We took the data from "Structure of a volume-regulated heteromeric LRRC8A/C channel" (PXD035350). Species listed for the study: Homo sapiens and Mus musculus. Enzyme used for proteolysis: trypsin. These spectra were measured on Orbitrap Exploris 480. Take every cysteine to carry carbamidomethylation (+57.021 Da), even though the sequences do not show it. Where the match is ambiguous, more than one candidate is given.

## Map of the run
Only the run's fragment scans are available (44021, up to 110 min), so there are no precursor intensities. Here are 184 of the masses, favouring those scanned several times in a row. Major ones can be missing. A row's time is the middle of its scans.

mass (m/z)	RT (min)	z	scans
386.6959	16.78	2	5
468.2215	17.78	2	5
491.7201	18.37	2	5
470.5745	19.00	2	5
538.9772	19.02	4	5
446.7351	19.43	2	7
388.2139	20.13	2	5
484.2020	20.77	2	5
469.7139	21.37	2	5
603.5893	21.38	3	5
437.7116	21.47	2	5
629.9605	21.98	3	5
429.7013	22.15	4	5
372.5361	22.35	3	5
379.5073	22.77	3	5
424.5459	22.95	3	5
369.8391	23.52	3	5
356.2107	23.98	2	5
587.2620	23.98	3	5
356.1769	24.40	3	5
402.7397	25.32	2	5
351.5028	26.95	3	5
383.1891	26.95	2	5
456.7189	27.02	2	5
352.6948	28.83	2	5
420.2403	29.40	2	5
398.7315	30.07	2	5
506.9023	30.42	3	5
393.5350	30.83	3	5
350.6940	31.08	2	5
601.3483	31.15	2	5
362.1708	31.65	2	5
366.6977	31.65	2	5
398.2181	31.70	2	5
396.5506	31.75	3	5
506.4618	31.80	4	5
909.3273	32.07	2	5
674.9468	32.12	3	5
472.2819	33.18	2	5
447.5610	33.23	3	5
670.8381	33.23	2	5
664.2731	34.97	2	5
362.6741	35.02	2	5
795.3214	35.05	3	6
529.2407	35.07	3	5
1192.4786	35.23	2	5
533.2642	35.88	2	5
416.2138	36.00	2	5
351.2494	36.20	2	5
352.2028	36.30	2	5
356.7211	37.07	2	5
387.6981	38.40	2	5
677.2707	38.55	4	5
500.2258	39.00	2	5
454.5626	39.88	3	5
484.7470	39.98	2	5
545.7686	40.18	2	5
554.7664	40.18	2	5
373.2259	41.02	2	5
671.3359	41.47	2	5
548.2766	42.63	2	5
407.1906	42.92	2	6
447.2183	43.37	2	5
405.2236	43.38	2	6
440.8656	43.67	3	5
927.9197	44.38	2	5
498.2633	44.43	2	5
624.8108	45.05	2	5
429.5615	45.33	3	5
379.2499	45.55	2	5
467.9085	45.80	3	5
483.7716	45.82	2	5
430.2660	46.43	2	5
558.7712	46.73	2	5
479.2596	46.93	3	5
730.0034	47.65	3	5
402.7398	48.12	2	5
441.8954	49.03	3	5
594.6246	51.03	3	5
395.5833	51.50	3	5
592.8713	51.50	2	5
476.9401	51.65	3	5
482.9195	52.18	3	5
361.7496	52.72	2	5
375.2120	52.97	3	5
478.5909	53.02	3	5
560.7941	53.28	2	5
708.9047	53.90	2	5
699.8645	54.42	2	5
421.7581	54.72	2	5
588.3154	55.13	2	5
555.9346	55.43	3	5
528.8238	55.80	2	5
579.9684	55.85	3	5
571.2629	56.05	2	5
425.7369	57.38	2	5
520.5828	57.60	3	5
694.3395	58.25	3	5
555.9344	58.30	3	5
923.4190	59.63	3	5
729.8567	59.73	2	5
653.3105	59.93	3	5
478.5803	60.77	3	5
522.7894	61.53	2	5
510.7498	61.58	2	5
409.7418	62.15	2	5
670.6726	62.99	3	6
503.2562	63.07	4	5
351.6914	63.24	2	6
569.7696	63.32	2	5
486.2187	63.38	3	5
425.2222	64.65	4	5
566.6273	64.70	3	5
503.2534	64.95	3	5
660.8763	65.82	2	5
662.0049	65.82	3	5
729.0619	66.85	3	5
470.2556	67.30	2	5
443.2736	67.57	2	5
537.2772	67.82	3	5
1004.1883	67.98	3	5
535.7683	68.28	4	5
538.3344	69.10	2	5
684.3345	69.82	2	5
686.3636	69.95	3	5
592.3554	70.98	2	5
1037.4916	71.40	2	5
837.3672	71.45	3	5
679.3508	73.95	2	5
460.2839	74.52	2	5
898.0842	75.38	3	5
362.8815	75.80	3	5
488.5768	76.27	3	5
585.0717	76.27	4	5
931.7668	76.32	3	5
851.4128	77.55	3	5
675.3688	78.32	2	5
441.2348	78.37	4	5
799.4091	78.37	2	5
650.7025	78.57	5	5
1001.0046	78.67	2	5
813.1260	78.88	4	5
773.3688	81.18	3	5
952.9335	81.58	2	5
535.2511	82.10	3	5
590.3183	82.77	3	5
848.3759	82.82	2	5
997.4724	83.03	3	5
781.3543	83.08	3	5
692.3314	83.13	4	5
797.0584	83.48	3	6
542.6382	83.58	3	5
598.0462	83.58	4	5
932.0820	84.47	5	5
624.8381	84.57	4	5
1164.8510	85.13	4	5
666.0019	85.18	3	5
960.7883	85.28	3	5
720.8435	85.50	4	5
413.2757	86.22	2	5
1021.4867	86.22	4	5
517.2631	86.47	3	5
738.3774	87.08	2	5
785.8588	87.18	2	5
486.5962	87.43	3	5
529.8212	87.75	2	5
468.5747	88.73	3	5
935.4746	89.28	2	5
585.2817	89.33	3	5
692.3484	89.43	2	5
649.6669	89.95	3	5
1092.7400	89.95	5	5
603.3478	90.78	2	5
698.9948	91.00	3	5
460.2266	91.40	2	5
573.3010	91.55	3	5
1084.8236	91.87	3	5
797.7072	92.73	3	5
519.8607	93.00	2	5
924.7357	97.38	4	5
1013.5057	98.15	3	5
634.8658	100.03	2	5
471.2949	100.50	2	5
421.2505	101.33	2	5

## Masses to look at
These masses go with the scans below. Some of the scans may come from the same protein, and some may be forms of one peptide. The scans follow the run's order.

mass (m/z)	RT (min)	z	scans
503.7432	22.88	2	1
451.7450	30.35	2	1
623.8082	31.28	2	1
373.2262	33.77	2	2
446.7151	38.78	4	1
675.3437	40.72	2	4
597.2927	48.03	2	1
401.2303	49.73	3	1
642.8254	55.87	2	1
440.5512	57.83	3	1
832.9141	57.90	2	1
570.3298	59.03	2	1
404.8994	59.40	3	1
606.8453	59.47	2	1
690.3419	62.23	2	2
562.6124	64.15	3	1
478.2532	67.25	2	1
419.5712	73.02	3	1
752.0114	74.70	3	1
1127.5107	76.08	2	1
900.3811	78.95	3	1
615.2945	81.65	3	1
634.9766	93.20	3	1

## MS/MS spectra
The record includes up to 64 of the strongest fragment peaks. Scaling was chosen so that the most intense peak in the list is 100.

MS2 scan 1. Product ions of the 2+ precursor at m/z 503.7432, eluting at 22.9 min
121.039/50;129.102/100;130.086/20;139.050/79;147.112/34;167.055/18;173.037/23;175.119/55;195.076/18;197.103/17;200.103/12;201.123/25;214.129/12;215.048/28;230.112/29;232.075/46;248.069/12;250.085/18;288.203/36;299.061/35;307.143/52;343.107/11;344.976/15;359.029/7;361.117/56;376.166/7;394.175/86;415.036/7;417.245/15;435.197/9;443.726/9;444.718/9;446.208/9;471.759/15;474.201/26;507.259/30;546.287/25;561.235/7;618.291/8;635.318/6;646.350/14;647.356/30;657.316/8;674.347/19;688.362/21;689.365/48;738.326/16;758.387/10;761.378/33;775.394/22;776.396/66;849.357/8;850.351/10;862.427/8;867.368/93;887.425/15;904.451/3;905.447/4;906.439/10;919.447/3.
Potential peptides:
  SGTSQEELR (fairly confident)
From: Kinesin-like protein KIF1A (KIF1A, Q12756)
Peak assignments:
121.039/50 none;129.102/100 none;130.086/20 none;139.050/79 none;147.112/34 none;167.055/18 none;173.037/23 none;175.119/55 y1;195.076/18 none;197.103/17 none;200.103/12 none;201.123/25 none;214.129/12 none;215.048/28 none;230.112/29 none;232.075/46 none;248.069/12 none;250.085/18 none;288.203/36 y2;299.061/35 none;307.143/52 none;343.107/11 none;344.976/15 none;359.029/7 none;361.117/56 none;376.166/7 none;394.175/86 none;415.036/7 none;417.245/15 y3;435.197/9 none;443.726/9 none;444.718/9 none;446.208/9 none;471.759/15 none;474.201/26 none;507.259/30 none;546.287/25 y4;561.235/7 none;618.291/8 none;635.318/6 none;646.350/14 none;647.356/30 none;657.316/8 y5-NH3;674.347/19 y5;688.362/21 none;689.365/48 none;738.326/16 none;758.387/10 none;761.378/33 y6;775.394/22 none;776.396/66 none;849.357/8 none;850.351/10 none;862.427/8 y7;867.368/93 none;887.425/15 none;904.451/3 none;905.447/4 none;906.439/10 none;919.447/3 y8.

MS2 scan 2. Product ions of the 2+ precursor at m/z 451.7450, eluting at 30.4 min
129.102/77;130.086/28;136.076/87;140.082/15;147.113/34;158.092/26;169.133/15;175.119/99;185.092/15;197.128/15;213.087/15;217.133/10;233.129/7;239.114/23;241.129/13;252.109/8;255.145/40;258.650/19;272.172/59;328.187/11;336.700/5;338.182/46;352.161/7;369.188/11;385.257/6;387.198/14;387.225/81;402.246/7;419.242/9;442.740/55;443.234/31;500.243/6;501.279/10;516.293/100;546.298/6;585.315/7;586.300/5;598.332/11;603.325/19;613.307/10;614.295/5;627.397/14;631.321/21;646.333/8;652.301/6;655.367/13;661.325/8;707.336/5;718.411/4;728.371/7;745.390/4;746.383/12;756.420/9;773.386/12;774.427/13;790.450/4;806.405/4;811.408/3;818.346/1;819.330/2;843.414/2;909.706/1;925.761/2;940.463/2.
Potential peptides:
  ETRPFPR (confident)
From: Kinesin-like protein KIF1A (KIF1A, Q12756)
Peak assignments:
129.102/77 none;130.086/28 none;136.076/87 none;140.082/15 none;147.113/34 none;158.092/26 y1-NH3;169.133/15 none;175.119/99 y1;185.092/15 none;197.128/15 none;213.087/15 b2-H2O;217.133/10 none;233.129/7 none;239.114/23 none;241.129/13 none;252.109/8 none;255.145/40 y2-NH3;258.650/19 y4++;272.172/59 y2;328.187/11 y5-NH3++;336.700/5 y5++;338.182/46 none;352.161/7 none;369.188/11 b3-H2O;385.257/6 none;387.198/14 b3;387.225/81 y6++;402.246/7 none;419.242/9 y3;442.740/55 precursor-H2O++;443.234/31 precursor-NH3++;500.243/6 none;501.279/10 none;516.293/100 y4;546.298/6 none;585.315/7 none;586.300/5 none;598.332/11 none;603.325/19 a5;613.307/10 b5-H2O;614.295/5 b5-NH3;627.397/14 none;631.321/21 b5;646.333/8 none;652.301/6 none;655.367/13 y5-NH3;661.325/8 none;707.336/5 none;718.411/4 none;728.371/7 b6;745.390/4 none;746.383/12 none;756.420/9 y6-NH3;773.386/12 none;774.427/13 none;790.450/4 none;806.405/4 none;811.408/3 none;818.346/1 none;819.330/2 none;843.414/2 none;909.706/1 none;925.761/2 none;940.463/2 none.

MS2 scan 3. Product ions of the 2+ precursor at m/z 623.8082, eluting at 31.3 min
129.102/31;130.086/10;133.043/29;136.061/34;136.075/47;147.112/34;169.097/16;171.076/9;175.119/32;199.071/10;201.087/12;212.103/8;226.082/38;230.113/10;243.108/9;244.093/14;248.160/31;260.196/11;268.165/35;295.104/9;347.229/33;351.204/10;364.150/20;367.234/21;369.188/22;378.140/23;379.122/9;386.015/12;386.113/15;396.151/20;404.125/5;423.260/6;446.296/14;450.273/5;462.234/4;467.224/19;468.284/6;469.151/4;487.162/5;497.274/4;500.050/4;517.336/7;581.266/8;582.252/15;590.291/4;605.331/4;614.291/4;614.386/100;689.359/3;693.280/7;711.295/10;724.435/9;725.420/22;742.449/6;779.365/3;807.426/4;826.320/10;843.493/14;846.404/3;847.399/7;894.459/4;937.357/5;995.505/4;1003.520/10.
Potential peptides:
  ENCTQPAVVTK (confident)
From: Kinesin-like protein KIF1A (KIF1A, Q12756)
Peak assignments:
129.102/31 y1-H2O;130.086/10 y1-NH3;133.043/29 immonium C(cam);136.061/34 none;136.075/47 none;147.112/34 y1;169.097/16 none;171.076/9 none;175.119/32 none;199.071/10 none;201.087/12 none;212.103/8 none;226.082/38 b2-H2O;230.113/10 none;243.108/9 none;244.093/14 b2;248.160/31 y2;260.196/11 none;268.165/35 PAV internal;295.104/9 none;347.229/33 y3;351.204/10 none;364.150/20 none;367.234/21 PAVV internal;369.188/22 none;378.140/23 none;379.122/9 none;386.015/12 none;386.113/15 b3-H2O;396.151/20 none;404.125/5 b3;423.260/6 none;446.296/14 y4;450.273/5 none;462.234/4 none;467.224/19 none;468.284/6 PAVVT internal;469.151/4 none;487.162/5 b4-H2O;497.274/4 none;500.050/4 none;517.336/7 y5;581.266/8 none;582.252/15 none;590.291/4 none;605.331/4 none;614.291/4 none;614.386/100 y6;689.359/3 none;693.280/7 none;711.295/10 none;724.435/9 y7-H2O;725.420/22 y7-NH3;742.449/6 y7;779.365/3 none;807.426/4 none;826.320/10 none;843.493/14 y8;846.404/3 none;847.399/7 none;894.459/4 none;937.357/5 none;995.505/4 none;1003.520/10 y9.

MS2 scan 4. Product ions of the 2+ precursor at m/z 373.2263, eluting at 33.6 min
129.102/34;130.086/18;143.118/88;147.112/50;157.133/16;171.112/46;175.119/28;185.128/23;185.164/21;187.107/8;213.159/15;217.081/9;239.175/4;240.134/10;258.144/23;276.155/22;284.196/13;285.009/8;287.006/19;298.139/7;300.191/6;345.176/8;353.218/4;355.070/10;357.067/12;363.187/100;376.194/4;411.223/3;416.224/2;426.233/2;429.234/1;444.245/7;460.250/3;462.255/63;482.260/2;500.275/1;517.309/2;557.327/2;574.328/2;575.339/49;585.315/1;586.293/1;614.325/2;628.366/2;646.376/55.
Potential peptides:
  VAIVSEK (confident)
From: Kinesin-like protein KIF1A (KIF1A, Q12756) (or a close relative)
Peak assignments:
129.102/34 y1-H2O;130.086/18 y1-NH3;143.118/88 a2;147.112/50 y1;157.133/16 AI-CO internal;171.112/46 b2;175.119/28 none;185.128/23 AI internal;185.164/21 IV-CO internal;187.107/8 VS internal;213.159/15 IV internal;217.081/9 SE internal;239.175/4 none;240.134/10 none;258.144/23 y2-H2O;276.155/22 y2;284.196/13 b3;285.009/8 none;287.006/19 none;298.139/7 none;300.191/6 IVS internal;345.176/8 y3-H2O;353.218/4 none;355.070/10 none;357.067/12 none;363.187/100 y3;376.194/4 none;411.223/3 none;416.224/2 none;426.233/2 none;429.234/1 IVSE internal;444.245/7 y4-H2O;460.250/3 none;462.255/63 y4;482.260/2 none;500.275/1 none;517.309/2 none;557.327/2 y5-H2O;574.328/2 none;575.339/49 y5;585.315/1 none;586.293/1 none;614.325/2 none;628.366/2 y6-H2O;646.376/55 y6.

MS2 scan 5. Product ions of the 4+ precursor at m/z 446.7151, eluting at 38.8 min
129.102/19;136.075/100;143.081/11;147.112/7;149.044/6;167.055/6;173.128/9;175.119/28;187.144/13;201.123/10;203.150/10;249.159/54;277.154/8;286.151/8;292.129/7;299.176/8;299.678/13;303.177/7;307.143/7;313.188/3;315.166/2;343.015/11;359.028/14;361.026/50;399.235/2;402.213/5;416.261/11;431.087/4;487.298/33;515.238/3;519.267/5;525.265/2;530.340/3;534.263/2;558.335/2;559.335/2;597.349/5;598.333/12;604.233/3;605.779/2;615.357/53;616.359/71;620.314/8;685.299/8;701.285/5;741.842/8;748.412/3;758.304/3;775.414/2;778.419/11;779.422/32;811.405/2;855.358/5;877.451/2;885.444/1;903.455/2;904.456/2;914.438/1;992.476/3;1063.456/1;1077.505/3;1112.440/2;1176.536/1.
Potential peptides:
  LSTLTRPCPGPCHCK (fairly confident)
From: Kinesin-like protein KIF1A (KIF1A, Q12756)
Peak assignments:
129.102/19 y1-H2O;136.075/100 none;143.081/11 none;147.112/7 y1;149.044/6 none;167.055/6 none;173.128/9 a2;175.119/28 none;187.144/13 none;201.123/10 b2;203.150/10 none;249.159/54 none;277.154/8 none;286.151/8 none;292.129/7 none;299.176/8 none;299.678/13 none;303.177/7 none;307.143/7 y2;313.188/3 none;315.166/2 none;343.015/11 none;359.028/14 none;361.026/50 none;399.235/2 none;402.213/5 none;416.261/11 none;431.087/4 none;487.298/33 none;515.238/3 none;519.267/5 none;525.265/2 none;530.340/3 none;534.263/2 none;558.335/2 none;559.335/2 none;597.349/5 none;598.333/12 none;604.233/3 y4;605.779/2 none;615.357/53 none;616.359/71 none;620.314/8 none;685.299/8 y11++;701.285/5 y5;741.842/8 y12++;748.412/3 none;758.304/3 y6;775.414/2 none;778.419/11 none;779.422/32 none;811.405/2 none;855.358/5 y7;877.451/2 none;885.444/1 none;903.455/2 none;904.456/2 none;914.438/1 none;992.476/3 none;1063.456/1 none;1077.505/3 none;1112.440/2 y9;1176.536/1 none.

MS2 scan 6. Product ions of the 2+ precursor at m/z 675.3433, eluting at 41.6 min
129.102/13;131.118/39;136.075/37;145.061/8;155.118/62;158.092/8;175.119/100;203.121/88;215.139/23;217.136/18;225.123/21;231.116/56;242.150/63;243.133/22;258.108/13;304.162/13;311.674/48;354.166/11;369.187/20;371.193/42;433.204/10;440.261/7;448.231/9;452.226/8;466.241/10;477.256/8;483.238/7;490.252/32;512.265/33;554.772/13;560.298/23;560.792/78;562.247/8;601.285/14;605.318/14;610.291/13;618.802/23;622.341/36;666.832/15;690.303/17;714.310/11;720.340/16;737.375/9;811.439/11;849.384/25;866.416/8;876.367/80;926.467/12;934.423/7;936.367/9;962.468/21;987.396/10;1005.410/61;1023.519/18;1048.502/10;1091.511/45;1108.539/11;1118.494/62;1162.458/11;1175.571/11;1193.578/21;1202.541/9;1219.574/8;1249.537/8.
Potential peptides:
  LQELEDQYRR (confident)
From: Kinesin-like protein KIF1A (KIF1A, Q12756)
Peak assignments:
129.102/13 none;131.118/39 none;136.075/37 immonium Y;145.061/8 none;155.118/62 none;158.092/8 y1-NH3;175.119/100 y1;203.121/88 none;215.139/23 none;217.136/18 none;225.123/21 b2-NH3;231.116/56 none;242.150/63 b2;243.133/22 none;258.108/13 none;304.162/13 none;311.674/48 none;354.166/11 b3-NH3;369.187/20 y5++;371.193/42 b3;433.204/10 none;440.261/7 none;448.231/9 QYR internal;452.226/8 none;466.241/10 none;477.256/8 y3-NH3;483.238/7 none;490.252/32 y7++;512.265/33 none;554.772/13 y8++;560.298/23 none;560.792/78 none;562.247/8 none;601.285/14 none;605.318/14 y4-NH3;610.291/13 y9-NH3++;618.802/23 y9++;622.341/36 y4;666.832/15 precursor-NH3++;690.303/17 none;714.310/11 none;720.340/16 y5-NH3;737.375/9 y5;811.439/11 none;849.384/25 y6-NH3;866.416/8 y6;876.367/80 none;926.467/12 none;934.423/7 none;936.367/9 none;962.468/21 y7-NH3;987.396/10 none;1005.410/61 none;1023.519/18 none;1048.502/10 none;1091.511/45 y8-NH3;1108.539/11 y8;1118.494/62 none;1162.458/11 none;1175.571/11 b9;1193.578/21 none;1202.541/9 none;1219.574/8 y9-NH3;1249.537/8 none.

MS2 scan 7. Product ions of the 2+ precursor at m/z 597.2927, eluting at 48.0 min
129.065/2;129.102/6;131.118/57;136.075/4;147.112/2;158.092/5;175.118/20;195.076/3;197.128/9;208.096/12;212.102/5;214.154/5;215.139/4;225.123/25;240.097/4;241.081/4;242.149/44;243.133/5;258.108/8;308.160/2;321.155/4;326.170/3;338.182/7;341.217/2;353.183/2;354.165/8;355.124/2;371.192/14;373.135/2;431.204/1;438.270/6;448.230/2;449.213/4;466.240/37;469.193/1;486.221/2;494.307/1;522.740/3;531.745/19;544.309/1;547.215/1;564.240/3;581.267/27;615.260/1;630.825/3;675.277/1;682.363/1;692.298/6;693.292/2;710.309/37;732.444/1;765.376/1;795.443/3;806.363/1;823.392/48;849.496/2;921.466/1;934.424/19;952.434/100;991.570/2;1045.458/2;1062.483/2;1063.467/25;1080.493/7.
Compared with scan 6, the neutral mass is about 156.10 Da lighter. Shared peaks include that scan's b2, b3 and y1. Moved by the same mass: scan 6's y4 to 466.240 (y3 here), y5 to 581.267 (y4 here), y6 to 710.309 (y5 here), y8 to 952.434 (y7 here).
Potential peptides:
  LQELEDQYR (confident)
From: Kinesin-like protein KIF1A (KIF1A, Q12756)
Peak assignments:
129.065/2 none;129.102/6 none;131.118/57 none;136.075/4 immonium Y;147.112/2 none;158.092/5 y1-NH3;175.118/20 y1;195.076/3 none;197.128/9 none;208.096/12 none;212.102/5 none;214.154/5 a2;215.139/4 EL-CO internal;225.123/25 b2-NH3;240.097/4 QE-H2O internal;241.081/4 none;242.149/44 b2;243.133/5 EL internal;258.108/8 QE internal;308.160/2 none;321.155/4 y2-NH3;326.170/3 none;338.182/7 y2;341.217/2 none;353.183/2 b3-H2O;354.165/8 b3-NH3;355.124/2 EDQ-H2O internal;371.192/14 b3;373.135/2 EDQ internal;431.204/1 none;438.270/6 none;448.230/2 y3-H2O;449.213/4 y3-NH3;466.240/37 y3;469.193/1 none;486.221/2 LEDQ internal;494.307/1 none;522.740/3 none;531.745/19 y8-H2O++;544.309/1 none;547.215/1 none;564.240/3 y4-NH3;581.267/27 y4;615.260/1 none;630.825/3 none;675.277/1 none;682.363/1 none;692.298/6 y5-H2O;693.292/2 none;710.309/37 y5;732.444/1 none;765.376/1 none;795.443/3 none;806.363/1 y6-NH3;823.392/48 y6;849.496/2 none;921.466/1 none;934.424/19 y7-H2O;952.434/100 y7;991.570/2 none;1045.458/2 none;1062.483/2 y8-H2O;1063.467/25 y8-NH3;1080.493/7 y8.

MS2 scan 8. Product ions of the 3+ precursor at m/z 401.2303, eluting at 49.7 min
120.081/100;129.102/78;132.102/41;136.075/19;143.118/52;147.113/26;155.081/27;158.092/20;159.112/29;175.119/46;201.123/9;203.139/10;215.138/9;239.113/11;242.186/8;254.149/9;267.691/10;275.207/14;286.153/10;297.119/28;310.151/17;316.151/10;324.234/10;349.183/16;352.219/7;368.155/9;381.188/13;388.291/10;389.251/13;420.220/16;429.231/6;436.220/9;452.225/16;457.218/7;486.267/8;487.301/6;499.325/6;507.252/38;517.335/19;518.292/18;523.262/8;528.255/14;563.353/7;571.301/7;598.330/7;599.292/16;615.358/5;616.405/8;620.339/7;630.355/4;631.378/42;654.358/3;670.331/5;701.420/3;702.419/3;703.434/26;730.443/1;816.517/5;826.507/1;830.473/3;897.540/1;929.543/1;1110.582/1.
Potential peptides:
  EANAISVELKK (confident)
From: Kinesin-like protein KIF1A (KIF1A, Q12756) (or a close relative)
Peak assignments:
120.081/100 none;129.102/78 y1-H2O;132.102/41 none;136.075/19 none;143.118/52 none;147.113/26 y1;155.081/27 none;158.092/20 none;159.112/29 none;175.119/46 none;201.123/9 none;203.139/10 none;215.138/9 none;239.113/11 none;242.186/8 none;254.149/9 none;267.691/10 none;275.207/14 y2;286.153/10 none;297.119/28 b3-H2O;310.151/17 none;316.151/10 none;324.234/10 none;349.183/16 none;352.219/7 y6++;368.155/9 b4-H2O;381.188/13 none;388.291/10 y3;389.251/13 none;420.220/16 none;429.231/6 none;436.220/9 none;452.225/16 none;457.218/7 none;486.267/8 none;487.301/6 none;499.325/6 y4-H2O;507.252/38 none;517.335/19 y4;518.292/18 none;523.262/8 none;528.255/14 none;563.353/7 none;571.301/7 none;598.330/7 none;599.292/16 none;615.358/5 none;616.405/8 y5;620.339/7 none;630.355/4 none;631.378/42 none;654.358/3 none;670.331/5 none;701.420/3 none;702.419/3 none;703.434/26 y6;730.443/1 none;816.517/5 y7;826.507/1 none;830.473/3 none;897.540/1 none;929.543/1 none;1110.582/1 none.

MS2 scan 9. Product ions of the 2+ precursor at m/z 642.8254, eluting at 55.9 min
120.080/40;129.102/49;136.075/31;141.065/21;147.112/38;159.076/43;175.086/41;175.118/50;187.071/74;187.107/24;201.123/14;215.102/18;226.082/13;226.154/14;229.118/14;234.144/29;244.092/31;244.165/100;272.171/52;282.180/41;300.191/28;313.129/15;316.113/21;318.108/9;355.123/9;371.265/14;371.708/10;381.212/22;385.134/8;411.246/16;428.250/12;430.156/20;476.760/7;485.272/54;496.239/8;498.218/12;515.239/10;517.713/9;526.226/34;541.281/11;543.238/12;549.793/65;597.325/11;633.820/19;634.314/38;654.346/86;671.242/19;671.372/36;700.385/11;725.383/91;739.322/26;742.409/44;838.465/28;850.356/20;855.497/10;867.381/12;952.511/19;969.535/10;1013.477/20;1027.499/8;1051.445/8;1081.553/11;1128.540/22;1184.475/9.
Potential peptides:
  GEENLAGWRPR (confident)
From: Kinesin-like protein KIF1A (KIF1A, Q12756) (or a close relative)
Peak assignments:
120.080/40 none;129.102/49 none;136.075/31 none;141.065/21 none;147.112/38 none;159.076/43 a2;175.086/41 none;175.118/50 y1;187.071/74 b2;187.107/24 none;201.123/14 none;215.102/18 none;226.082/13 EN-H2O internal;226.154/14 none;229.118/14 none;234.144/29 none;244.092/31 EN internal;244.165/100 none;272.171/52 y2;282.180/41 none;300.191/28 none;313.129/15 none;316.113/21 b3;318.108/9 none;355.123/9 none;371.265/14 none;371.708/10 y6++;381.212/22 none;385.134/8 none;411.246/16 y3-NH3;428.250/12 y7++;430.156/20 b4;476.760/7 y8-NH3++;485.272/54 y8++;496.239/8 none;498.218/12 none;515.239/10 none;517.713/9 none;526.226/34 none;541.281/11 y9-NH3++;543.238/12 b5;549.793/65 y9++;597.325/11 y4-NH3;633.820/19 precursor-H2O++;634.314/38 precursor-NH3++;654.346/86 y5-NH3;671.242/19 none;671.372/36 y5;700.385/11 none;725.383/91 y6-NH3;739.322/26 none;742.409/44 y6;838.465/28 y7-NH3;850.356/20 none;855.497/10 y7;867.381/12 none;952.511/19 y8-NH3;969.535/10 y8;1013.477/20 b9;1027.499/8 none;1051.445/8 none;1081.553/11 y9-NH3;1128.540/22 none;1184.475/9 none.

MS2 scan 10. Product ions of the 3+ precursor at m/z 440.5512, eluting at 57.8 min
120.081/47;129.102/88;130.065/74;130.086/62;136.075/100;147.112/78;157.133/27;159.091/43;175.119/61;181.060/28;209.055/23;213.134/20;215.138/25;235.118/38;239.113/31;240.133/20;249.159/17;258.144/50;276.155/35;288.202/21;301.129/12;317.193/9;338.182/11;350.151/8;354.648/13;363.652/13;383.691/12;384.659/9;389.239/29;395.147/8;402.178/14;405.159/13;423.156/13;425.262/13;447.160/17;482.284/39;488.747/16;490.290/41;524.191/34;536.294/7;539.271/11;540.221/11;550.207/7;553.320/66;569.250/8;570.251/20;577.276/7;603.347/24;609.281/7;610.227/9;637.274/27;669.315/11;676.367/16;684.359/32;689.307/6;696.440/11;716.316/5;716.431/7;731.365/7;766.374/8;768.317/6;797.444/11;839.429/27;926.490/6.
Potential peptides:
  NGATHYWTLEK (confident)
From: Kinesin-like protein KIF1A (KIF1A, Q12756)
Peak assignments:
120.081/47 none;129.102/88 y1-H2O;130.065/74 none;130.086/62 y1-NH3;136.075/100 immonium Y;147.112/78 y1;157.133/27 none;159.091/43 immonium W;175.119/61 none;181.060/28 none;209.055/23 none;213.134/20 none;215.138/25 none;235.118/38 none;239.113/31 none;240.133/20 none;249.159/17 none;258.144/50 y2-H2O;276.155/35 y2;288.202/21 none;301.129/12 none;317.193/9 none;338.182/11 none;350.151/8 none;354.648/13 none;363.652/13 none;383.691/12 none;384.659/9 none;389.239/29 y3;395.147/8 none;402.178/14 THY internal;405.159/13 none;423.156/13 none;425.262/13 none;447.160/17 none;482.284/39 none;488.747/16 y7++;490.290/41 y4;524.191/34 none;536.294/7 none;539.271/11 y8++;540.221/11 none;550.207/7 none;553.320/66 none;569.250/8 none;570.251/20 none;577.276/7 none;603.347/24 none;609.281/7 none;610.227/9 none;637.274/27 none;669.315/11 none;676.367/16 y5;684.359/32 none;689.307/6 none;696.440/11 none;716.316/5 none;716.431/7 none;731.365/7 none;766.374/8 none;768.317/6 none;797.444/11 none;839.429/27 y6;926.490/6 none.

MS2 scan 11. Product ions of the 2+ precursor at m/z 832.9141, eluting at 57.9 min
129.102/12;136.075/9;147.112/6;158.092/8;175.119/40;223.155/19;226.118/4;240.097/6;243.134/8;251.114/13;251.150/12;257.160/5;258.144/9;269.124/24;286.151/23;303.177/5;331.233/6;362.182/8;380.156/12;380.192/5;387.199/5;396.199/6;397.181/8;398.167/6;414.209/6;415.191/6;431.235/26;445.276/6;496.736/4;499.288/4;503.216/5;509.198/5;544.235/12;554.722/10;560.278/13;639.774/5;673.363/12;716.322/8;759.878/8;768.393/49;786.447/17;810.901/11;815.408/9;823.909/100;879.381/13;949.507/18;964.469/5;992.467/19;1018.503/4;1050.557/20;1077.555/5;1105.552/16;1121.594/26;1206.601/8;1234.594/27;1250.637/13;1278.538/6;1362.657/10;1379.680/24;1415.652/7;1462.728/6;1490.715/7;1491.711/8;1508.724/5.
Potential peptides:
  EREEATYLLEQQR (confident)
From: Kinesin-like protein KIF1A (KIF1A, Q12756)
Peak assignments:
129.102/12 none;136.075/9 immonium Y;147.112/6 none;158.092/8 y1-NH3;175.119/40 y1;223.155/19 none;226.118/4 none;240.097/6 none;243.134/8 LE internal;251.114/13 none;251.150/12 none;257.160/5 none;258.144/9 none;269.124/24 b2-NH3;286.151/23 b2;303.177/5 y2;331.233/6 none;362.182/8 none;380.156/12 none;380.192/5 none;387.199/5 a3;396.199/6 none;397.181/8 b3-H2O;398.167/6 b3-NH3;414.209/6 y3-NH3;415.191/6 b3;431.235/26 y3;445.276/6 none;496.736/4 b8++;499.288/4 none;503.216/5 none;509.198/5 none;544.235/12 b4;554.722/10 none;560.278/13 y4;639.774/5 none;673.363/12 y5;716.322/8 b6;759.878/8 y12-NH3++;768.393/49 y12++;786.447/17 y6;810.901/11 none;815.408/9 none;823.909/100 precursor-H2O++;879.381/13 b7;949.507/18 y7;964.469/5 a8;992.467/19 b8;1018.503/4 none;1050.557/20 y8;1077.555/5 a9;1105.552/16 b9;1121.594/26 y9;1206.601/8 a10;1234.594/27 b10;1250.637/13 y10;1278.538/6 none;1362.657/10 b11;1379.680/24 y11;1415.652/7 none;1462.728/6 none;1490.715/7 b12;1491.711/8 b12 13C;1508.724/5 none.

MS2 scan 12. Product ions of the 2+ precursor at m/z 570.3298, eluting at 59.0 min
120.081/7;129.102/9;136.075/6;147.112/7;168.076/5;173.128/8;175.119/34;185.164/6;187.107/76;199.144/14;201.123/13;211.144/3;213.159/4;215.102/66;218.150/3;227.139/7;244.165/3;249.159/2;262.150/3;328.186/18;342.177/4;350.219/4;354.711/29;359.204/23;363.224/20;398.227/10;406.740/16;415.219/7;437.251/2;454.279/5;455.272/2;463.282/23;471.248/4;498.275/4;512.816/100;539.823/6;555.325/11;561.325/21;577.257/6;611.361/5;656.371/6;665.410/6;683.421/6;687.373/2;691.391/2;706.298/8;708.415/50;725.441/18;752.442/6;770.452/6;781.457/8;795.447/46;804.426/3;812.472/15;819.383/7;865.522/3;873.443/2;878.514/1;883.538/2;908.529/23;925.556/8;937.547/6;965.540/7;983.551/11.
Potential peptides:
  DVLSPLRPSR (confident)
From: Kinesin-like protein KIF1A (KIF1A, Q12756)
Peak assignments:
120.081/7 none;129.102/9 none;136.075/6 none;147.112/7 none;168.076/5 none;173.128/8 LS-CO internal;175.119/34 y1;185.164/6 VL-CO internal;187.107/76 a2;199.144/14 none;201.123/13 LS internal;211.144/3 PL internal;213.159/4 VL internal;215.102/66 b2;218.150/3 none;227.139/7 none;244.165/3 none;249.159/2 none;262.150/3 y2;328.186/18 b3;342.177/4 y3-NH3;350.219/4 none;354.711/29 y6-NH3++;359.204/23 y3;363.224/20 y6++;398.227/10 y7-NH3++;406.740/16 y7++;415.219/7 b4;437.251/2 none;454.279/5 y8-H2O++;455.272/2 none;463.282/23 y8++;471.248/4 none;498.275/4 y4-NH3;512.816/100 y9++;539.823/6 none;555.325/11 none;561.325/21 precursor-H2O++;577.257/6 none;611.361/5 y5-NH3;656.371/6 none;665.410/6 none;683.421/6 none;687.373/2 none;691.391/2 none;706.298/8 none;708.415/50 y6-NH3;725.441/18 y6;752.442/6 none;770.452/6 none;781.457/8 b7;795.447/46 y7-NH3;804.426/3 none;812.472/15 y7;819.383/7 none;865.522/3 none;873.443/2 none;878.514/1 b8;883.538/2 none;908.529/23 y8-NH3;925.556/8 y8;937.547/6 a9;965.540/7 b9;983.551/11 none.

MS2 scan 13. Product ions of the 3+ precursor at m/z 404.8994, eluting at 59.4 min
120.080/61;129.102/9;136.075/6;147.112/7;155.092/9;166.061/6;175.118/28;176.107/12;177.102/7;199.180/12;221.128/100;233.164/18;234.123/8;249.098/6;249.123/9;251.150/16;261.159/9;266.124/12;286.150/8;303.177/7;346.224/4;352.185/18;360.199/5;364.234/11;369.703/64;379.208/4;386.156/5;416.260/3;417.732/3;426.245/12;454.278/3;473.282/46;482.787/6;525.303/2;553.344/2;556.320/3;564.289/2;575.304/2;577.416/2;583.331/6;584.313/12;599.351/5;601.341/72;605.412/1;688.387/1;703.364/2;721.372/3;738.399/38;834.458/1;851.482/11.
Potential peptides:
  TFLLHQGIQR (confident)
From: Kinesin-like protein KIF1A (KIF1A, Q12756) (or a close relative)
Peak assignments:
120.080/61 immonium F;129.102/9 none;136.075/6 none;147.112/7 none;155.092/9 none;166.061/6 none;175.118/28 y1;176.107/12 none;177.102/7 none;199.180/12 none;221.128/100 a2;233.164/18 FL-CO internal;234.123/8 none;249.098/6 none;249.123/9 b2;251.150/16 LH internal;261.159/9 FL internal;266.124/12 HQ internal;286.150/8 y2-NH3;303.177/7 y2;346.224/4 none;352.185/18 none;360.199/5 none;364.234/11 LLH internal;369.703/64 y6++;379.208/4 LHQ internal;386.156/5 none;416.260/3 y3;417.732/3 y7-NH3++;426.245/12 y7++;454.278/3 none;473.282/46 y4;482.787/6 y8++;525.303/2 none;553.344/2 none;556.320/3 y9++;564.289/2 none;575.304/2 none;577.416/2 none;583.331/6 none;584.313/12 y5-NH3;599.351/5 none;601.341/72 y5;605.412/1 none;688.387/1 none;703.364/2 none;721.372/3 y6-NH3;738.399/38 y6;834.458/1 y7-NH3;851.482/11 y7.

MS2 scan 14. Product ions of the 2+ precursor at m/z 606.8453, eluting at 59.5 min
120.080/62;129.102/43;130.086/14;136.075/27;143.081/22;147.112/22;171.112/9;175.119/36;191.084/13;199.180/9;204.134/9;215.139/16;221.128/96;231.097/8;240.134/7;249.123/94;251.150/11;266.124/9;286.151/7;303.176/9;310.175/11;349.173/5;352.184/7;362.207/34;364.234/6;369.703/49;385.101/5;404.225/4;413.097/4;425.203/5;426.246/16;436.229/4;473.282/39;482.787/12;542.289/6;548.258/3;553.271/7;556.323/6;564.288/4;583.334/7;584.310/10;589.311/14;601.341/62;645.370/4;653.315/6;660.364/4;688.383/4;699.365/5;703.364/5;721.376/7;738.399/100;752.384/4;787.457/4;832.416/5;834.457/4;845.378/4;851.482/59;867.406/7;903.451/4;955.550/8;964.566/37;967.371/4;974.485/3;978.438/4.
Same neutral mass as scan 13, in a different charge state and at about the same time. Recurring here: scan 13's y4, y5, y6, y6++, y7, y7++, y8++ and y9++.
Potential peptides:
  TFLLHQGIQR (confident)
From: Kinesin-like protein KIF1A (KIF1A, Q12756) (or a close relative)
Peak assignments:
120.080/62 immonium F;129.102/43 none;130.086/14 none;136.075/27 none;143.081/22 none;147.112/22 none;171.112/9 GI internal;175.119/36 y1;191.084/13 none;199.180/9 none;204.134/9 none;215.139/16 none;221.128/96 a2;231.097/8 none;240.134/7 none;249.123/94 b2;251.150/11 LH internal;266.124/9 HQ internal;286.151/7 y2-NH3;303.176/9 y2;310.175/11 none;349.173/5 none;352.184/7 none;362.207/34 b3;364.234/6 LLH internal;369.703/49 y6++;385.101/5 none;404.225/4 none;413.097/4 none;425.203/5 none;426.246/16 y7++;436.229/4 LHQG internal;473.282/39 y4;482.787/12 y8++;542.289/6 none;548.258/3 none;553.271/7 none;556.323/6 y9++;564.288/4 none;583.334/7 none;584.310/10 y5-NH3;589.311/14 none;601.341/62 y5;645.370/4 none;653.315/6 none;660.364/4 none;688.383/4 none;699.365/5 none;703.364/5 none;721.376/7 y6-NH3;738.399/100 y6;752.384/4 none;787.457/4 none;832.416/5 none;834.457/4 y7-NH3;845.378/4 none;851.482/59 y7;867.406/7 none;903.451/4 none;955.550/8 none;964.566/37 y8;967.371/4 none;974.485/3 none;978.438/4 none.

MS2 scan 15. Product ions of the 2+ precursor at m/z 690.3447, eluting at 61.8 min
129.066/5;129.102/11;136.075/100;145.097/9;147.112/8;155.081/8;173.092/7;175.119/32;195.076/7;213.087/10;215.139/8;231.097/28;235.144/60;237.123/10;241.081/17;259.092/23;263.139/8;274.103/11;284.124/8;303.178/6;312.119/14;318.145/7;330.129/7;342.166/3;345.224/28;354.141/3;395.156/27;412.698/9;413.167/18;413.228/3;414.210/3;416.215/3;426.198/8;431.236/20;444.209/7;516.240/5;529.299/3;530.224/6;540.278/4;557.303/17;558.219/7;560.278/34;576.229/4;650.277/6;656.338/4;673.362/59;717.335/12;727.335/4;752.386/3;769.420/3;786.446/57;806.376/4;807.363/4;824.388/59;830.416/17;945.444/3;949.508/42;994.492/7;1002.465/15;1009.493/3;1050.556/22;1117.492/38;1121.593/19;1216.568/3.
Compared with scan 11, this peptide measures about 285.14 Da lighter. Shared peaks include scan 11's y2, y3, y4, y5, y6, y7, y8 and y9. Shifted by that mass: scan 11's b4 to 259.092 (b2 here).
Potential peptides:
  EEATYLLEQQR (confident)
From: Kinesin-like protein KIF1A (KIF1A, Q12756)
Peak assignments:
129.066/5 none;129.102/11 none;136.075/100 immonium Y;145.097/9 AT-CO internal;147.112/8 none;155.081/8 AT-H2O internal;173.092/7 AT internal;175.119/32 y1;195.076/7 none;213.087/10 none;215.139/8 none;231.097/28 a2;235.144/60 none;237.123/10 none;241.081/17 b2-H2O;259.092/23 b2;263.139/8 none;274.103/11 none;284.124/8 none;303.178/6 y2;312.119/14 b3-H2O;318.145/7 none;330.129/7 b3;342.166/3 none;345.224/28 none;354.141/3 none;395.156/27 none;412.698/9 none;413.167/18 b4-H2O;413.228/3 y3-H2O;414.210/3 y3-NH3;416.215/3 none;426.198/8 none;431.236/20 y3;444.209/7 none;516.240/5 none;529.299/3 none;530.224/6 none;540.278/4 none;557.303/17 none;558.219/7 none;560.278/34 y4;576.229/4 b5-H2O;650.277/6 none;656.338/4 y5-NH3;673.362/59 y5;717.335/12 none;727.335/4 none;752.386/3 none;769.420/3 y6-NH3;786.446/57 y6;806.376/4 none;807.363/4 none;824.388/59 none;830.416/17 none;945.444/3 none;949.508/42 y7;994.492/7 none;1002.465/15 none;1009.493/3 none;1050.556/22 y8;1117.492/38 none;1121.593/19 y9;1216.568/3 none.

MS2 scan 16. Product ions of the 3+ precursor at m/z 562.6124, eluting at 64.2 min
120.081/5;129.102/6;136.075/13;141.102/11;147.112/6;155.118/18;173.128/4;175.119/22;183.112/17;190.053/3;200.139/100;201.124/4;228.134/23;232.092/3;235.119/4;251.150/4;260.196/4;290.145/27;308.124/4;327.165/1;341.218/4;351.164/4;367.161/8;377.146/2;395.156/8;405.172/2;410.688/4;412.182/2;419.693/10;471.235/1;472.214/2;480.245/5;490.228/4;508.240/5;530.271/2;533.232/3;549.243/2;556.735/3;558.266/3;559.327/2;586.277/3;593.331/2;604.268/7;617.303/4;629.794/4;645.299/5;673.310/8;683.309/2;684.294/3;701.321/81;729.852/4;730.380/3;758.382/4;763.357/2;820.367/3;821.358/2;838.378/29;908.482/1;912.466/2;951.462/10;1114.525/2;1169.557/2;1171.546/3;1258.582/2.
Potential peptides:
  NILSSGYIHPAQDDR (confident)
From: Kinesin-like protein KIF1A (KIF1A, Q12756)
Peak assignments:
120.081/5 none;129.102/6 none;136.075/13 immonium Y;141.102/11 none;147.112/6 none;155.118/18 none;173.128/4 LS-CO internal;175.119/22 y1;183.112/17 LS-H2O internal;190.053/3 none;200.139/100 a2;201.124/4 LS internal;228.134/23 b2;232.092/3 SSG internal;235.119/4 HP internal;251.150/4 IH internal;260.196/4 none;290.145/27 y2;308.124/4 SGY internal;327.165/1 none;341.218/4 b3;351.164/4 y6++;367.161/8 none;377.146/2 none;395.156/8 SSGY internal;405.172/2 y3;410.688/4 y7-H2O++;412.182/2 PAQD internal;419.693/10 y7++;471.235/1 GYIH internal;472.214/2 none;480.245/5 none;490.228/4 none;508.240/5 none;530.271/2 none;533.232/3 y4;549.243/2 none;556.735/3 none;558.266/3 none;559.327/2 none;586.277/3 y10++;593.331/2 none;604.268/7 y5;617.303/4 none;629.794/4 y11++;645.299/5 none;673.310/8 y12++;683.309/2 y6-H2O;684.294/3 y6-NH3;701.321/81 y6;729.852/4 y13++;730.380/3 none;758.382/4 none;763.357/2 none;820.367/3 y7-H2O;821.358/2 y7-NH3;838.378/29 y7;908.482/1 none;912.466/2 none;951.462/10 y8;1114.525/2 y9;1169.557/2 none;1171.546/3 y10;1258.582/2 y11.

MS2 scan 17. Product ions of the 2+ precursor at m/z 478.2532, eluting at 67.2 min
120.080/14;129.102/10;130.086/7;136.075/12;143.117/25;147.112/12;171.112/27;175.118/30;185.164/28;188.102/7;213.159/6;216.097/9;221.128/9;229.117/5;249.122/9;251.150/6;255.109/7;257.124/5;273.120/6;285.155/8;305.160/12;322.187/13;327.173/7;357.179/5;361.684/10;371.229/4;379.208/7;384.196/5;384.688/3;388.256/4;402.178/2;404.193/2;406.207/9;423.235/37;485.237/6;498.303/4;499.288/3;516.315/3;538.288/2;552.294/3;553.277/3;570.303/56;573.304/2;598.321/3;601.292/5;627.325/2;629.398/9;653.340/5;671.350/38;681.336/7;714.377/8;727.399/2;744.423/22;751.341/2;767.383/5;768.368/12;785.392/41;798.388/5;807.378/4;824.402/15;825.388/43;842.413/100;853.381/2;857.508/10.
Potential peptides:
  LGNTFTFR (confident)
From: Kinesin-like protein KIF1A (KIF1A, Q12756)
Peak assignments:
120.080/14 immonium F;129.102/10 none;130.086/7 none;136.075/12 none;143.117/25 a2;147.112/12 none;171.112/27 b2;175.118/30 y1;185.164/28 none;188.102/7 NT-CO internal;213.159/6 none;216.097/9 NT internal;221.128/9 TF-CO internal;229.117/5 none;249.122/9 TF internal;251.150/6 none;255.109/7 GNT-H2O internal;257.124/5 none;273.120/6 GNT internal;285.155/8 b3;305.160/12 y2-NH3;322.187/13 y2;327.173/7 y5-H2O++;357.179/5 none;361.684/10 none;371.229/4 none;379.208/7 none;384.196/5 y6-H2O++;384.688/3 y6-NH3++;388.256/4 none;402.178/2 none;404.193/2 none;406.207/9 y3-NH3;423.235/37 y3;485.237/6 none;498.303/4 none;499.288/3 none;516.315/3 none;538.288/2 none;552.294/3 y4-H2O;553.277/3 y4-NH3;570.303/56 y4;573.304/2 none;598.321/3 none;601.292/5 none;627.325/2 none;629.398/9 none;653.340/5 y5-H2O;671.350/38 y5;681.336/7 none;714.377/8 none;727.399/2 none;744.423/22 none;751.341/2 none;767.383/5 y6-H2O;768.368/12 y6-NH3;785.392/41 y6;798.388/5 none;807.378/4 none;824.402/15 y7-H2O;825.388/43 y7-NH3;842.413/100 y7;853.381/2 none;857.508/10 none.
Looks chimeric with: VLDLQQIK (2+), giving y1 at 147.112, b2 at 213.159, y3 at 388.256, y4 at 516.315, y5 at 629.398, y6 at 744.423, y7 at 857.508

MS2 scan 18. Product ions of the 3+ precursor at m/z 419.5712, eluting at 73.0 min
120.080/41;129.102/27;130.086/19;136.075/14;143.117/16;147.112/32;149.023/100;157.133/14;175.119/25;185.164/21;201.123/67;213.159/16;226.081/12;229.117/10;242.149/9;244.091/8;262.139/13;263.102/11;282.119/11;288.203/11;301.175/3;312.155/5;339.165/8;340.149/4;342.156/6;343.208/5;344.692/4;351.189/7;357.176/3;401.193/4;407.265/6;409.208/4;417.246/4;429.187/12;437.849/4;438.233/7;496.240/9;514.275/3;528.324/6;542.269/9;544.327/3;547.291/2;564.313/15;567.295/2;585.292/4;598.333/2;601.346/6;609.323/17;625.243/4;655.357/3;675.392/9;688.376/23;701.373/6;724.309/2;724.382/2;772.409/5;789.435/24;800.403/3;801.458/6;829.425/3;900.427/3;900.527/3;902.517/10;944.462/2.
Potential peptides:
  QDIVLSGHFIK (confident)
From: Kinesin-like protein KIF1A (KIF1A, Q12756)
Peak assignments:
120.080/41 immonium F;129.102/27 y1-H2O;130.086/19 y1-NH3;136.075/14 none;143.117/16 none;147.112/32 y1;149.023/100 none;157.133/14 none;175.119/25 none;185.164/21 none;201.123/67 none;213.159/16 none;226.081/12 b2-H2O;229.117/10 none;242.149/9 none;244.091/8 b2;262.139/13 none;263.102/11 none;282.119/11 SGH internal;288.203/11 none;301.175/3 y5++;312.155/5 none;339.165/8 b3-H2O;340.149/4 b3-NH3;342.156/6 GHF internal;343.208/5 none;344.692/4 y6++;351.189/7 none;357.176/3 b3;401.193/4 none;407.265/6 y3;409.208/4 none;417.246/4 none;429.187/12 SGHF internal;437.849/4 none;438.233/7 b4-H2O;496.240/9 none;514.275/3 none;528.324/6 none;542.269/9 none;544.327/3 y4;547.291/2 b10-NH3++;564.313/15 none;567.295/2 none;585.292/4 none;598.333/2 none;601.346/6 y5;609.323/17 none;625.243/4 none;655.357/3 none;675.392/9 none;688.376/23 y6;701.373/6 none;724.309/2 none;724.382/2 none;772.409/5 none;789.435/24 none;800.403/3 none;801.458/6 y7;829.425/3 none;900.427/3 none;900.527/3 y8;902.517/10 none;944.462/2 none.
Looks chimeric with: LAGIINFQRPK (3+), giving b3 at 242.149, y4 at 528.324, y5 at 675.392, y6 at 789.435, y7 at 902.517

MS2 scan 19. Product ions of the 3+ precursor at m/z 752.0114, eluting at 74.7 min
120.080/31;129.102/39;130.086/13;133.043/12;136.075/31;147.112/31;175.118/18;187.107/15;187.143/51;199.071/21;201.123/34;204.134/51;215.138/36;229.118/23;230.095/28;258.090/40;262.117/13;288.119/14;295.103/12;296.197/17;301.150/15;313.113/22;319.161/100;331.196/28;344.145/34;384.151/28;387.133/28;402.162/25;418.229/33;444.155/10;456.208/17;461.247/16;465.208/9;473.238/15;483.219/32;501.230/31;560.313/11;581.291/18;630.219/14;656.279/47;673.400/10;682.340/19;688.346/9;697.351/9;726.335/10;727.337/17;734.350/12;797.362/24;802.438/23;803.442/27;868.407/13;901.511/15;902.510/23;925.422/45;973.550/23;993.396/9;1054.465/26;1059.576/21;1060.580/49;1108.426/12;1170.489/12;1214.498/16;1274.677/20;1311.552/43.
Potential peptides:
  GGSEAVVTLEPCEGADTYVN(+0.98)GK (confident)
From: Kinesin-like protein KIF1A (KIF1A, Q12756)
Peak assignments:
120.080/31 none;129.102/39 y1-H2O;130.086/13 y1-NH3;133.043/12 immonium C(cam);136.075/31 immonium Y;147.112/31 y1;175.118/18 none;187.107/15 y2-NH3;187.143/51 TL-CO internal;199.071/21 none;201.123/34 VT internal;204.134/51 y2;215.138/36 TL internal;229.118/23 none;230.095/28 PC-CO internal;258.090/40 PC internal;262.117/13 none;288.119/14 SEA internal;295.103/12 none;296.197/17 none;301.150/15 y3-H2O;313.113/22 b4-H2O;319.161/100 y3;331.196/28 none;344.145/34 none;384.151/28 b5-H2O;387.133/28 EPC internal;402.162/25 b5;418.229/33 y4;444.155/10 PCEG internal;456.208/17 none;461.247/16 none;465.208/9 none;473.238/15 a6;483.219/32 b6-H2O;501.230/31 b6;560.313/11 none;581.291/18 y5;630.219/14 PCEGAD internal;656.279/47 y12++;673.400/10 none;682.340/19 y6;688.346/9 none;697.351/9 none;726.335/10 none;727.337/17 none;734.350/12 none;797.362/24 y7;802.438/23 none;803.442/27 none;868.407/13 y8;901.511/15 none;902.510/23 none;925.422/45 y9;973.550/23 none;993.396/9 none;1054.465/26 y10;1059.576/21 none;1060.580/49 none;1108.426/12 none;1170.489/12 none;1214.498/16 y11;1274.677/20 none;1311.552/43 y12.

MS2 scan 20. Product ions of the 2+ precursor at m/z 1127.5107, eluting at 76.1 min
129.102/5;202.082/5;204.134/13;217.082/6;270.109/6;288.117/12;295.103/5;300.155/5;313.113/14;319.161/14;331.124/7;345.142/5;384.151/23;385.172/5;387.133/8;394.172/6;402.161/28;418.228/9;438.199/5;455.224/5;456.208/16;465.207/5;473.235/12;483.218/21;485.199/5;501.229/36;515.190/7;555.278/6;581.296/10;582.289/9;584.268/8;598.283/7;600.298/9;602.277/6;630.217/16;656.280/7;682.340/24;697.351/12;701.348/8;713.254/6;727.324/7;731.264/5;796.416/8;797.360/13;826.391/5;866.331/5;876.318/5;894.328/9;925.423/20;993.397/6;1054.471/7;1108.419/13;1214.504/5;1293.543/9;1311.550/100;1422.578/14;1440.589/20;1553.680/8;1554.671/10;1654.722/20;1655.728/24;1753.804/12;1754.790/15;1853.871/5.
Same neutral mass as scan 19, in a different charge state. Shared peaks include scan 19's y5, y6, y7, y9, y10, y11, y12 and y12++.
Potential peptides:
  GGSEAVVTLEPCEGADTYVN(+0.98)GK (confident)
From: Kinesin-like protein KIF1A (KIF1A, Q12756)
Peak assignments:
129.102/5 y1-H2O;202.082/5 b3;204.134/13 y2;217.082/6 SE internal;270.109/6 SEA-H2O internal;288.117/12 SEA internal;295.103/5 none;300.155/5 EAV internal;313.113/14 b4-H2O;319.161/14 y3;331.124/7 b4;345.142/5 GSEA internal;384.151/23 b5-H2O;385.172/5 none;387.133/8 EPC internal;394.172/6 none;402.161/28 b5;418.228/9 y4;438.199/5 none;455.224/5 none;456.208/16 none;465.207/5 none;473.235/12 a6;483.218/21 b6-H2O;485.199/5 none;501.229/36 b6;515.190/7 PCEGA internal;555.278/6 none;581.296/10 y5;582.289/9 b7-H2O;584.268/8 none;598.283/7 none;600.298/9 b7;602.277/6 none;630.217/16 PCEGAD internal;656.280/7 y12++;682.340/24 y6;697.351/12 none;701.348/8 b8;713.254/6 none;727.324/7 none;731.264/5 none;796.416/8 b9-H2O;797.360/13 y7;826.391/5 none;866.331/5 none;876.318/5 none;894.328/9 none;925.423/20 y9;993.397/6 none;1054.471/7 y10;1108.419/13 none;1214.504/5 y11;1293.543/9 y12-H2O;1311.550/100 y12;1422.578/14 y13-H2O;1440.589/20 y13;1553.680/8 y14;1554.671/10 b16-H2O;1654.722/20 y15;1655.728/24 b17-H2O;1753.804/12 y16;1754.790/15 none;1853.871/5 none.

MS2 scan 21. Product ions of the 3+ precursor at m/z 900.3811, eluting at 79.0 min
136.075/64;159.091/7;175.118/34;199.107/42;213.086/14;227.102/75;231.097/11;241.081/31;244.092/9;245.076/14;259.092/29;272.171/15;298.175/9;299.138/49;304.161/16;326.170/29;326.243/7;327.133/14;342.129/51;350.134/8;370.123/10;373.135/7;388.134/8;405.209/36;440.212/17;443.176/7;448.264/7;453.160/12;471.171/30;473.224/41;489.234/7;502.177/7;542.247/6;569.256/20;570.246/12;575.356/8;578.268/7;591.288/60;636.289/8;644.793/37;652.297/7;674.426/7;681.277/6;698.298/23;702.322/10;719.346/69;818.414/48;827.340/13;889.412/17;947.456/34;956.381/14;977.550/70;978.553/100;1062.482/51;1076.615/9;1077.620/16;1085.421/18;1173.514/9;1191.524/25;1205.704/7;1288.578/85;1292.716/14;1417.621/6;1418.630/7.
Potential peptides:
  YYPEVNEEEEEPEDEVQWTER (confident)
From: Kinesin-like protein KIF1A (KIF1A, Q12756)
Peak assignments:
136.075/64 immonium Y;159.091/7 immonium W;175.118/34 y1;199.107/42 PE-CO internal;213.086/14 TE-H2O internal;227.102/75 PE internal;231.097/11 TE internal;241.081/31 EE-H2O internal;244.092/9 NE internal;245.076/14 ED internal;259.092/29 EE internal;272.171/15 none;298.175/9 none;299.138/49 a2;304.161/16 y2;326.170/29 PEV internal;326.243/7 none;327.133/14 b2;342.129/51 PED internal;350.134/8 none;370.123/10 EEE-H2O internal;373.135/7 NEE internal;388.134/8 EEE internal;405.209/36 y3;440.212/17 PEVN internal;443.176/7 none;448.264/7 none;453.160/12 none;471.171/30 EPED internal;473.224/41 none;489.234/7 YPEV internal;502.177/7 NEEE internal;542.247/6 none;569.256/20 PEVNE internal;570.246/12 none;575.356/8 none;578.268/7 none;591.288/60 y4;636.289/8 none;644.793/37 y10++;652.297/7 b5;674.426/7 none;681.277/6 none;698.298/23 PEVNEE internal;702.322/10 y5-NH3;719.346/69 y5;818.414/48 y6;827.340/13 none;889.412/17 none;947.456/34 y7;956.381/14 none;977.550/70 none;978.553/100 none;1062.482/51 y8;1076.615/9 none;1077.620/16 none;1085.421/18 none;1173.514/9 y9-H2O;1191.524/25 y9;1205.704/7 none;1288.578/85 y10;1292.716/14 none;1417.621/6 y11;1418.630/7 y11 13C.

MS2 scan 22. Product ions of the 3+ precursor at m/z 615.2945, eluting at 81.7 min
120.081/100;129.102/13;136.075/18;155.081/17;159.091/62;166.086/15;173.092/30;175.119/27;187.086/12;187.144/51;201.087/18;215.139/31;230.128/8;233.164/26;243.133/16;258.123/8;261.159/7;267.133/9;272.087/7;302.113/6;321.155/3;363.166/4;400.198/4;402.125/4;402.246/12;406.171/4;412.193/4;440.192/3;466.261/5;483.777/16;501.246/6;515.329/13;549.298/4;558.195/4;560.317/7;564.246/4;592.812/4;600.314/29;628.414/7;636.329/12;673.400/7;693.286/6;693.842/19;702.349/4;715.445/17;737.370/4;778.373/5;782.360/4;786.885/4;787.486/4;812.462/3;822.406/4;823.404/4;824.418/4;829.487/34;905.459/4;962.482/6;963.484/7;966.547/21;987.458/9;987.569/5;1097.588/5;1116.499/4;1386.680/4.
Potential peptides:
  EAAWDSSMHNSLLLNR (confident)
From: Kinesin-like protein KIF1A (KIF1A, Q12756)
Peak assignments:
120.081/100 none;129.102/13 none;136.075/18 none;155.081/17 none;159.091/62 immonium W;166.086/15 none;173.092/30 a2;175.119/27 y1;187.086/12 none;187.144/51 none;201.087/18 b2;215.139/31 none;230.128/8 none;233.164/26 none;243.133/16 none;258.123/8 none;261.159/7 none;267.133/9 none;272.087/7 none;302.113/6 none;321.155/3 none;363.166/4 none;400.198/4 none;402.125/4 none;402.246/12 y3;406.171/4 none;412.193/4 none;440.192/3 b4-H2O;466.261/5 none;483.777/16 y8++;501.246/6 none;515.329/13 y4;549.298/4 y9++;558.195/4 none;560.317/7 none;564.246/4 none;592.812/4 y10++;600.314/29 none;628.414/7 y5;636.329/12 y11++;673.400/7 none;693.286/6 none;693.842/19 y12++;702.349/4 none;715.445/17 y6;737.370/4 none;778.373/5 none;782.360/4 none;786.885/4 y13++;787.486/4 none;812.462/3 y7-NH3;822.406/4 y14++;823.404/4 none;824.418/4 none;829.487/34 y7;905.459/4 none;962.482/6 none;963.484/7 none;966.547/21 y8;987.458/9 none;987.569/5 none;1097.588/5 y9;1116.499/4 none;1386.680/4 y12.

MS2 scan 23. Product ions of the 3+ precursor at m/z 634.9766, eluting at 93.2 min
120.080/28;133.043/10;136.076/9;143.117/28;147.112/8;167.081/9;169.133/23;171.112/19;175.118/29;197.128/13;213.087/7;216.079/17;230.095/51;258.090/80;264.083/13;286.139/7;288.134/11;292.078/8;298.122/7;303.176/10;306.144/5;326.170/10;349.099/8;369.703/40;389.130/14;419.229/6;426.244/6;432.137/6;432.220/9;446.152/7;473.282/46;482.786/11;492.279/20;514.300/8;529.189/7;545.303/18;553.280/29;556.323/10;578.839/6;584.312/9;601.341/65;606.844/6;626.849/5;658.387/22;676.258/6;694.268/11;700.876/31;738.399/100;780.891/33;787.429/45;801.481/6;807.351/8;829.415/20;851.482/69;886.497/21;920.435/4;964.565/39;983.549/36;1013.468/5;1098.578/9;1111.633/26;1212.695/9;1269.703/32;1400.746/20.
Against scan 13, this peptide measures about 690.23 Da heavier. Recurring here: scan 13's y4, y5, y6, y6++, y7, y7++, y8++ and y9++.
Potential peptides:
  GGMPCMGTFLLHQGIQR (confident)
From: Kinesin-like protein KIF1A (KIF1A, Q12756)
Peak assignments:
120.080/28 immonium F;133.043/10 immonium C(cam);136.076/9 none;143.117/28 GI-CO internal;147.112/8 none;167.081/9 none;169.133/23 none;171.112/19 GI internal;175.118/29 y1;197.128/13 none;213.087/7 none;216.079/17 none;230.095/51 PC-CO internal;258.090/80 PC internal;264.083/13 CM-CO internal;286.139/7 none;288.134/11 GTF-H2O internal;292.078/8 CM internal;298.122/7 none;303.176/10 y2;306.144/5 GTF internal;326.170/10 none;349.099/8 CMG internal;369.703/40 y6++;389.130/14 MPC internal;419.229/6 GTFL internal;426.244/6 y7++;432.137/6 none;432.220/9 none;446.152/7 GMPC internal;473.282/46 y4;482.786/11 y8++;492.279/20 none;514.300/8 none;529.189/7 none;545.303/18 none;553.280/29 y14+++;556.323/10 y9++;578.839/6 none;584.312/9 y5-NH3;601.341/65 y5;606.844/6 y10++;626.849/5 none;658.387/22 none;676.258/6 none;694.268/11 PCMGTF internal;700.876/31 y12++;738.399/100 y6;780.891/33 y13++;787.429/45 none;801.481/6 none;807.351/8 none;829.415/20 y14++;851.482/69 y7;886.497/21 none;920.435/4 none;964.565/39 y8;983.549/36 none;1013.468/5 none;1098.578/9 none;1111.633/26 y9;1212.695/9 none;1269.703/32 y11;1400.746/20 y12.

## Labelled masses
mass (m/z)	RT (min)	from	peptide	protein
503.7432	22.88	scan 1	SGTSQEELR	KIF1A
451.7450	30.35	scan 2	ETRPFPR	KIF1A
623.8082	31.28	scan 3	ENCTQPAVVTK	KIF1A
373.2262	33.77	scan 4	VAIVSEK	KIF1A (or a close relative)
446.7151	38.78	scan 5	LSTLTRPCPGPCHCK	KIF1A
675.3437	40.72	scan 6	LQELEDQYRR	KIF1A
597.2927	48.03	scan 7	LQELEDQYR	KIF1A
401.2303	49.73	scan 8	EANAISVELKK	KIF1A (or a close relative)
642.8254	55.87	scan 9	GEENLAGWRPR	KIF1A (or a close relative)
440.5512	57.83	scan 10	NGATHYWTLEK	KIF1A
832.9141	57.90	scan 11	EREEATYLLEQQR	KIF1A
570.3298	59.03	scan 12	DVLSPLRPSR	KIF1A
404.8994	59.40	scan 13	TFLLHQGIQR	KIF1A (or a close relative)
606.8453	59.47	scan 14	TFLLHQGIQR	KIF1A (or a close relative)
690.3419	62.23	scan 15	EEATYLLEQQR	KIF1A
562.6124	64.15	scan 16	NILSSGYIHPAQDDR	KIF1A
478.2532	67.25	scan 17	LGNTFTFR	KIF1A
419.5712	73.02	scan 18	QDIVLSGHFIK	KIF1A
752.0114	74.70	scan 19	GGSEAVVTLEPCEGADTYVN(+0.98)GK	KIF1A
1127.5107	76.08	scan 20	GGSEAVVTLEPCEGADTYVN(+0.98)GK	KIF1A
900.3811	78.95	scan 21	YYPEVNEEEEEPEDEVQWTER	KIF1A
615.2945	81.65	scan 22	EAAWDSSMHNSLLLNR	KIF1A
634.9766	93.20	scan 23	GGMPCMGTFLLHQGIQR	KIF1A

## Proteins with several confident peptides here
- Scans 1, 2, 3, 4, 5, 6, 7, 8, 9, 10, 11, 12, 13, 14, 15, 16, 17, 18, 19, 20, 21, 22 and 23: 21 peptides of Kinesin-like protein KIF1A (KIF1A, Q12756). These scans cover residues 527-537, 549-570, 642-664, 682-702, 735-745, 776-782, 794-804, 870-876, 934-942, 996-1003, 1091-1100, 1118-1132, 1159-1175, 1221-1235, 1241-1256, 1275-1285 and 1357-1367 of its 1690 residues. 4 of the peptides could also come from a close relative.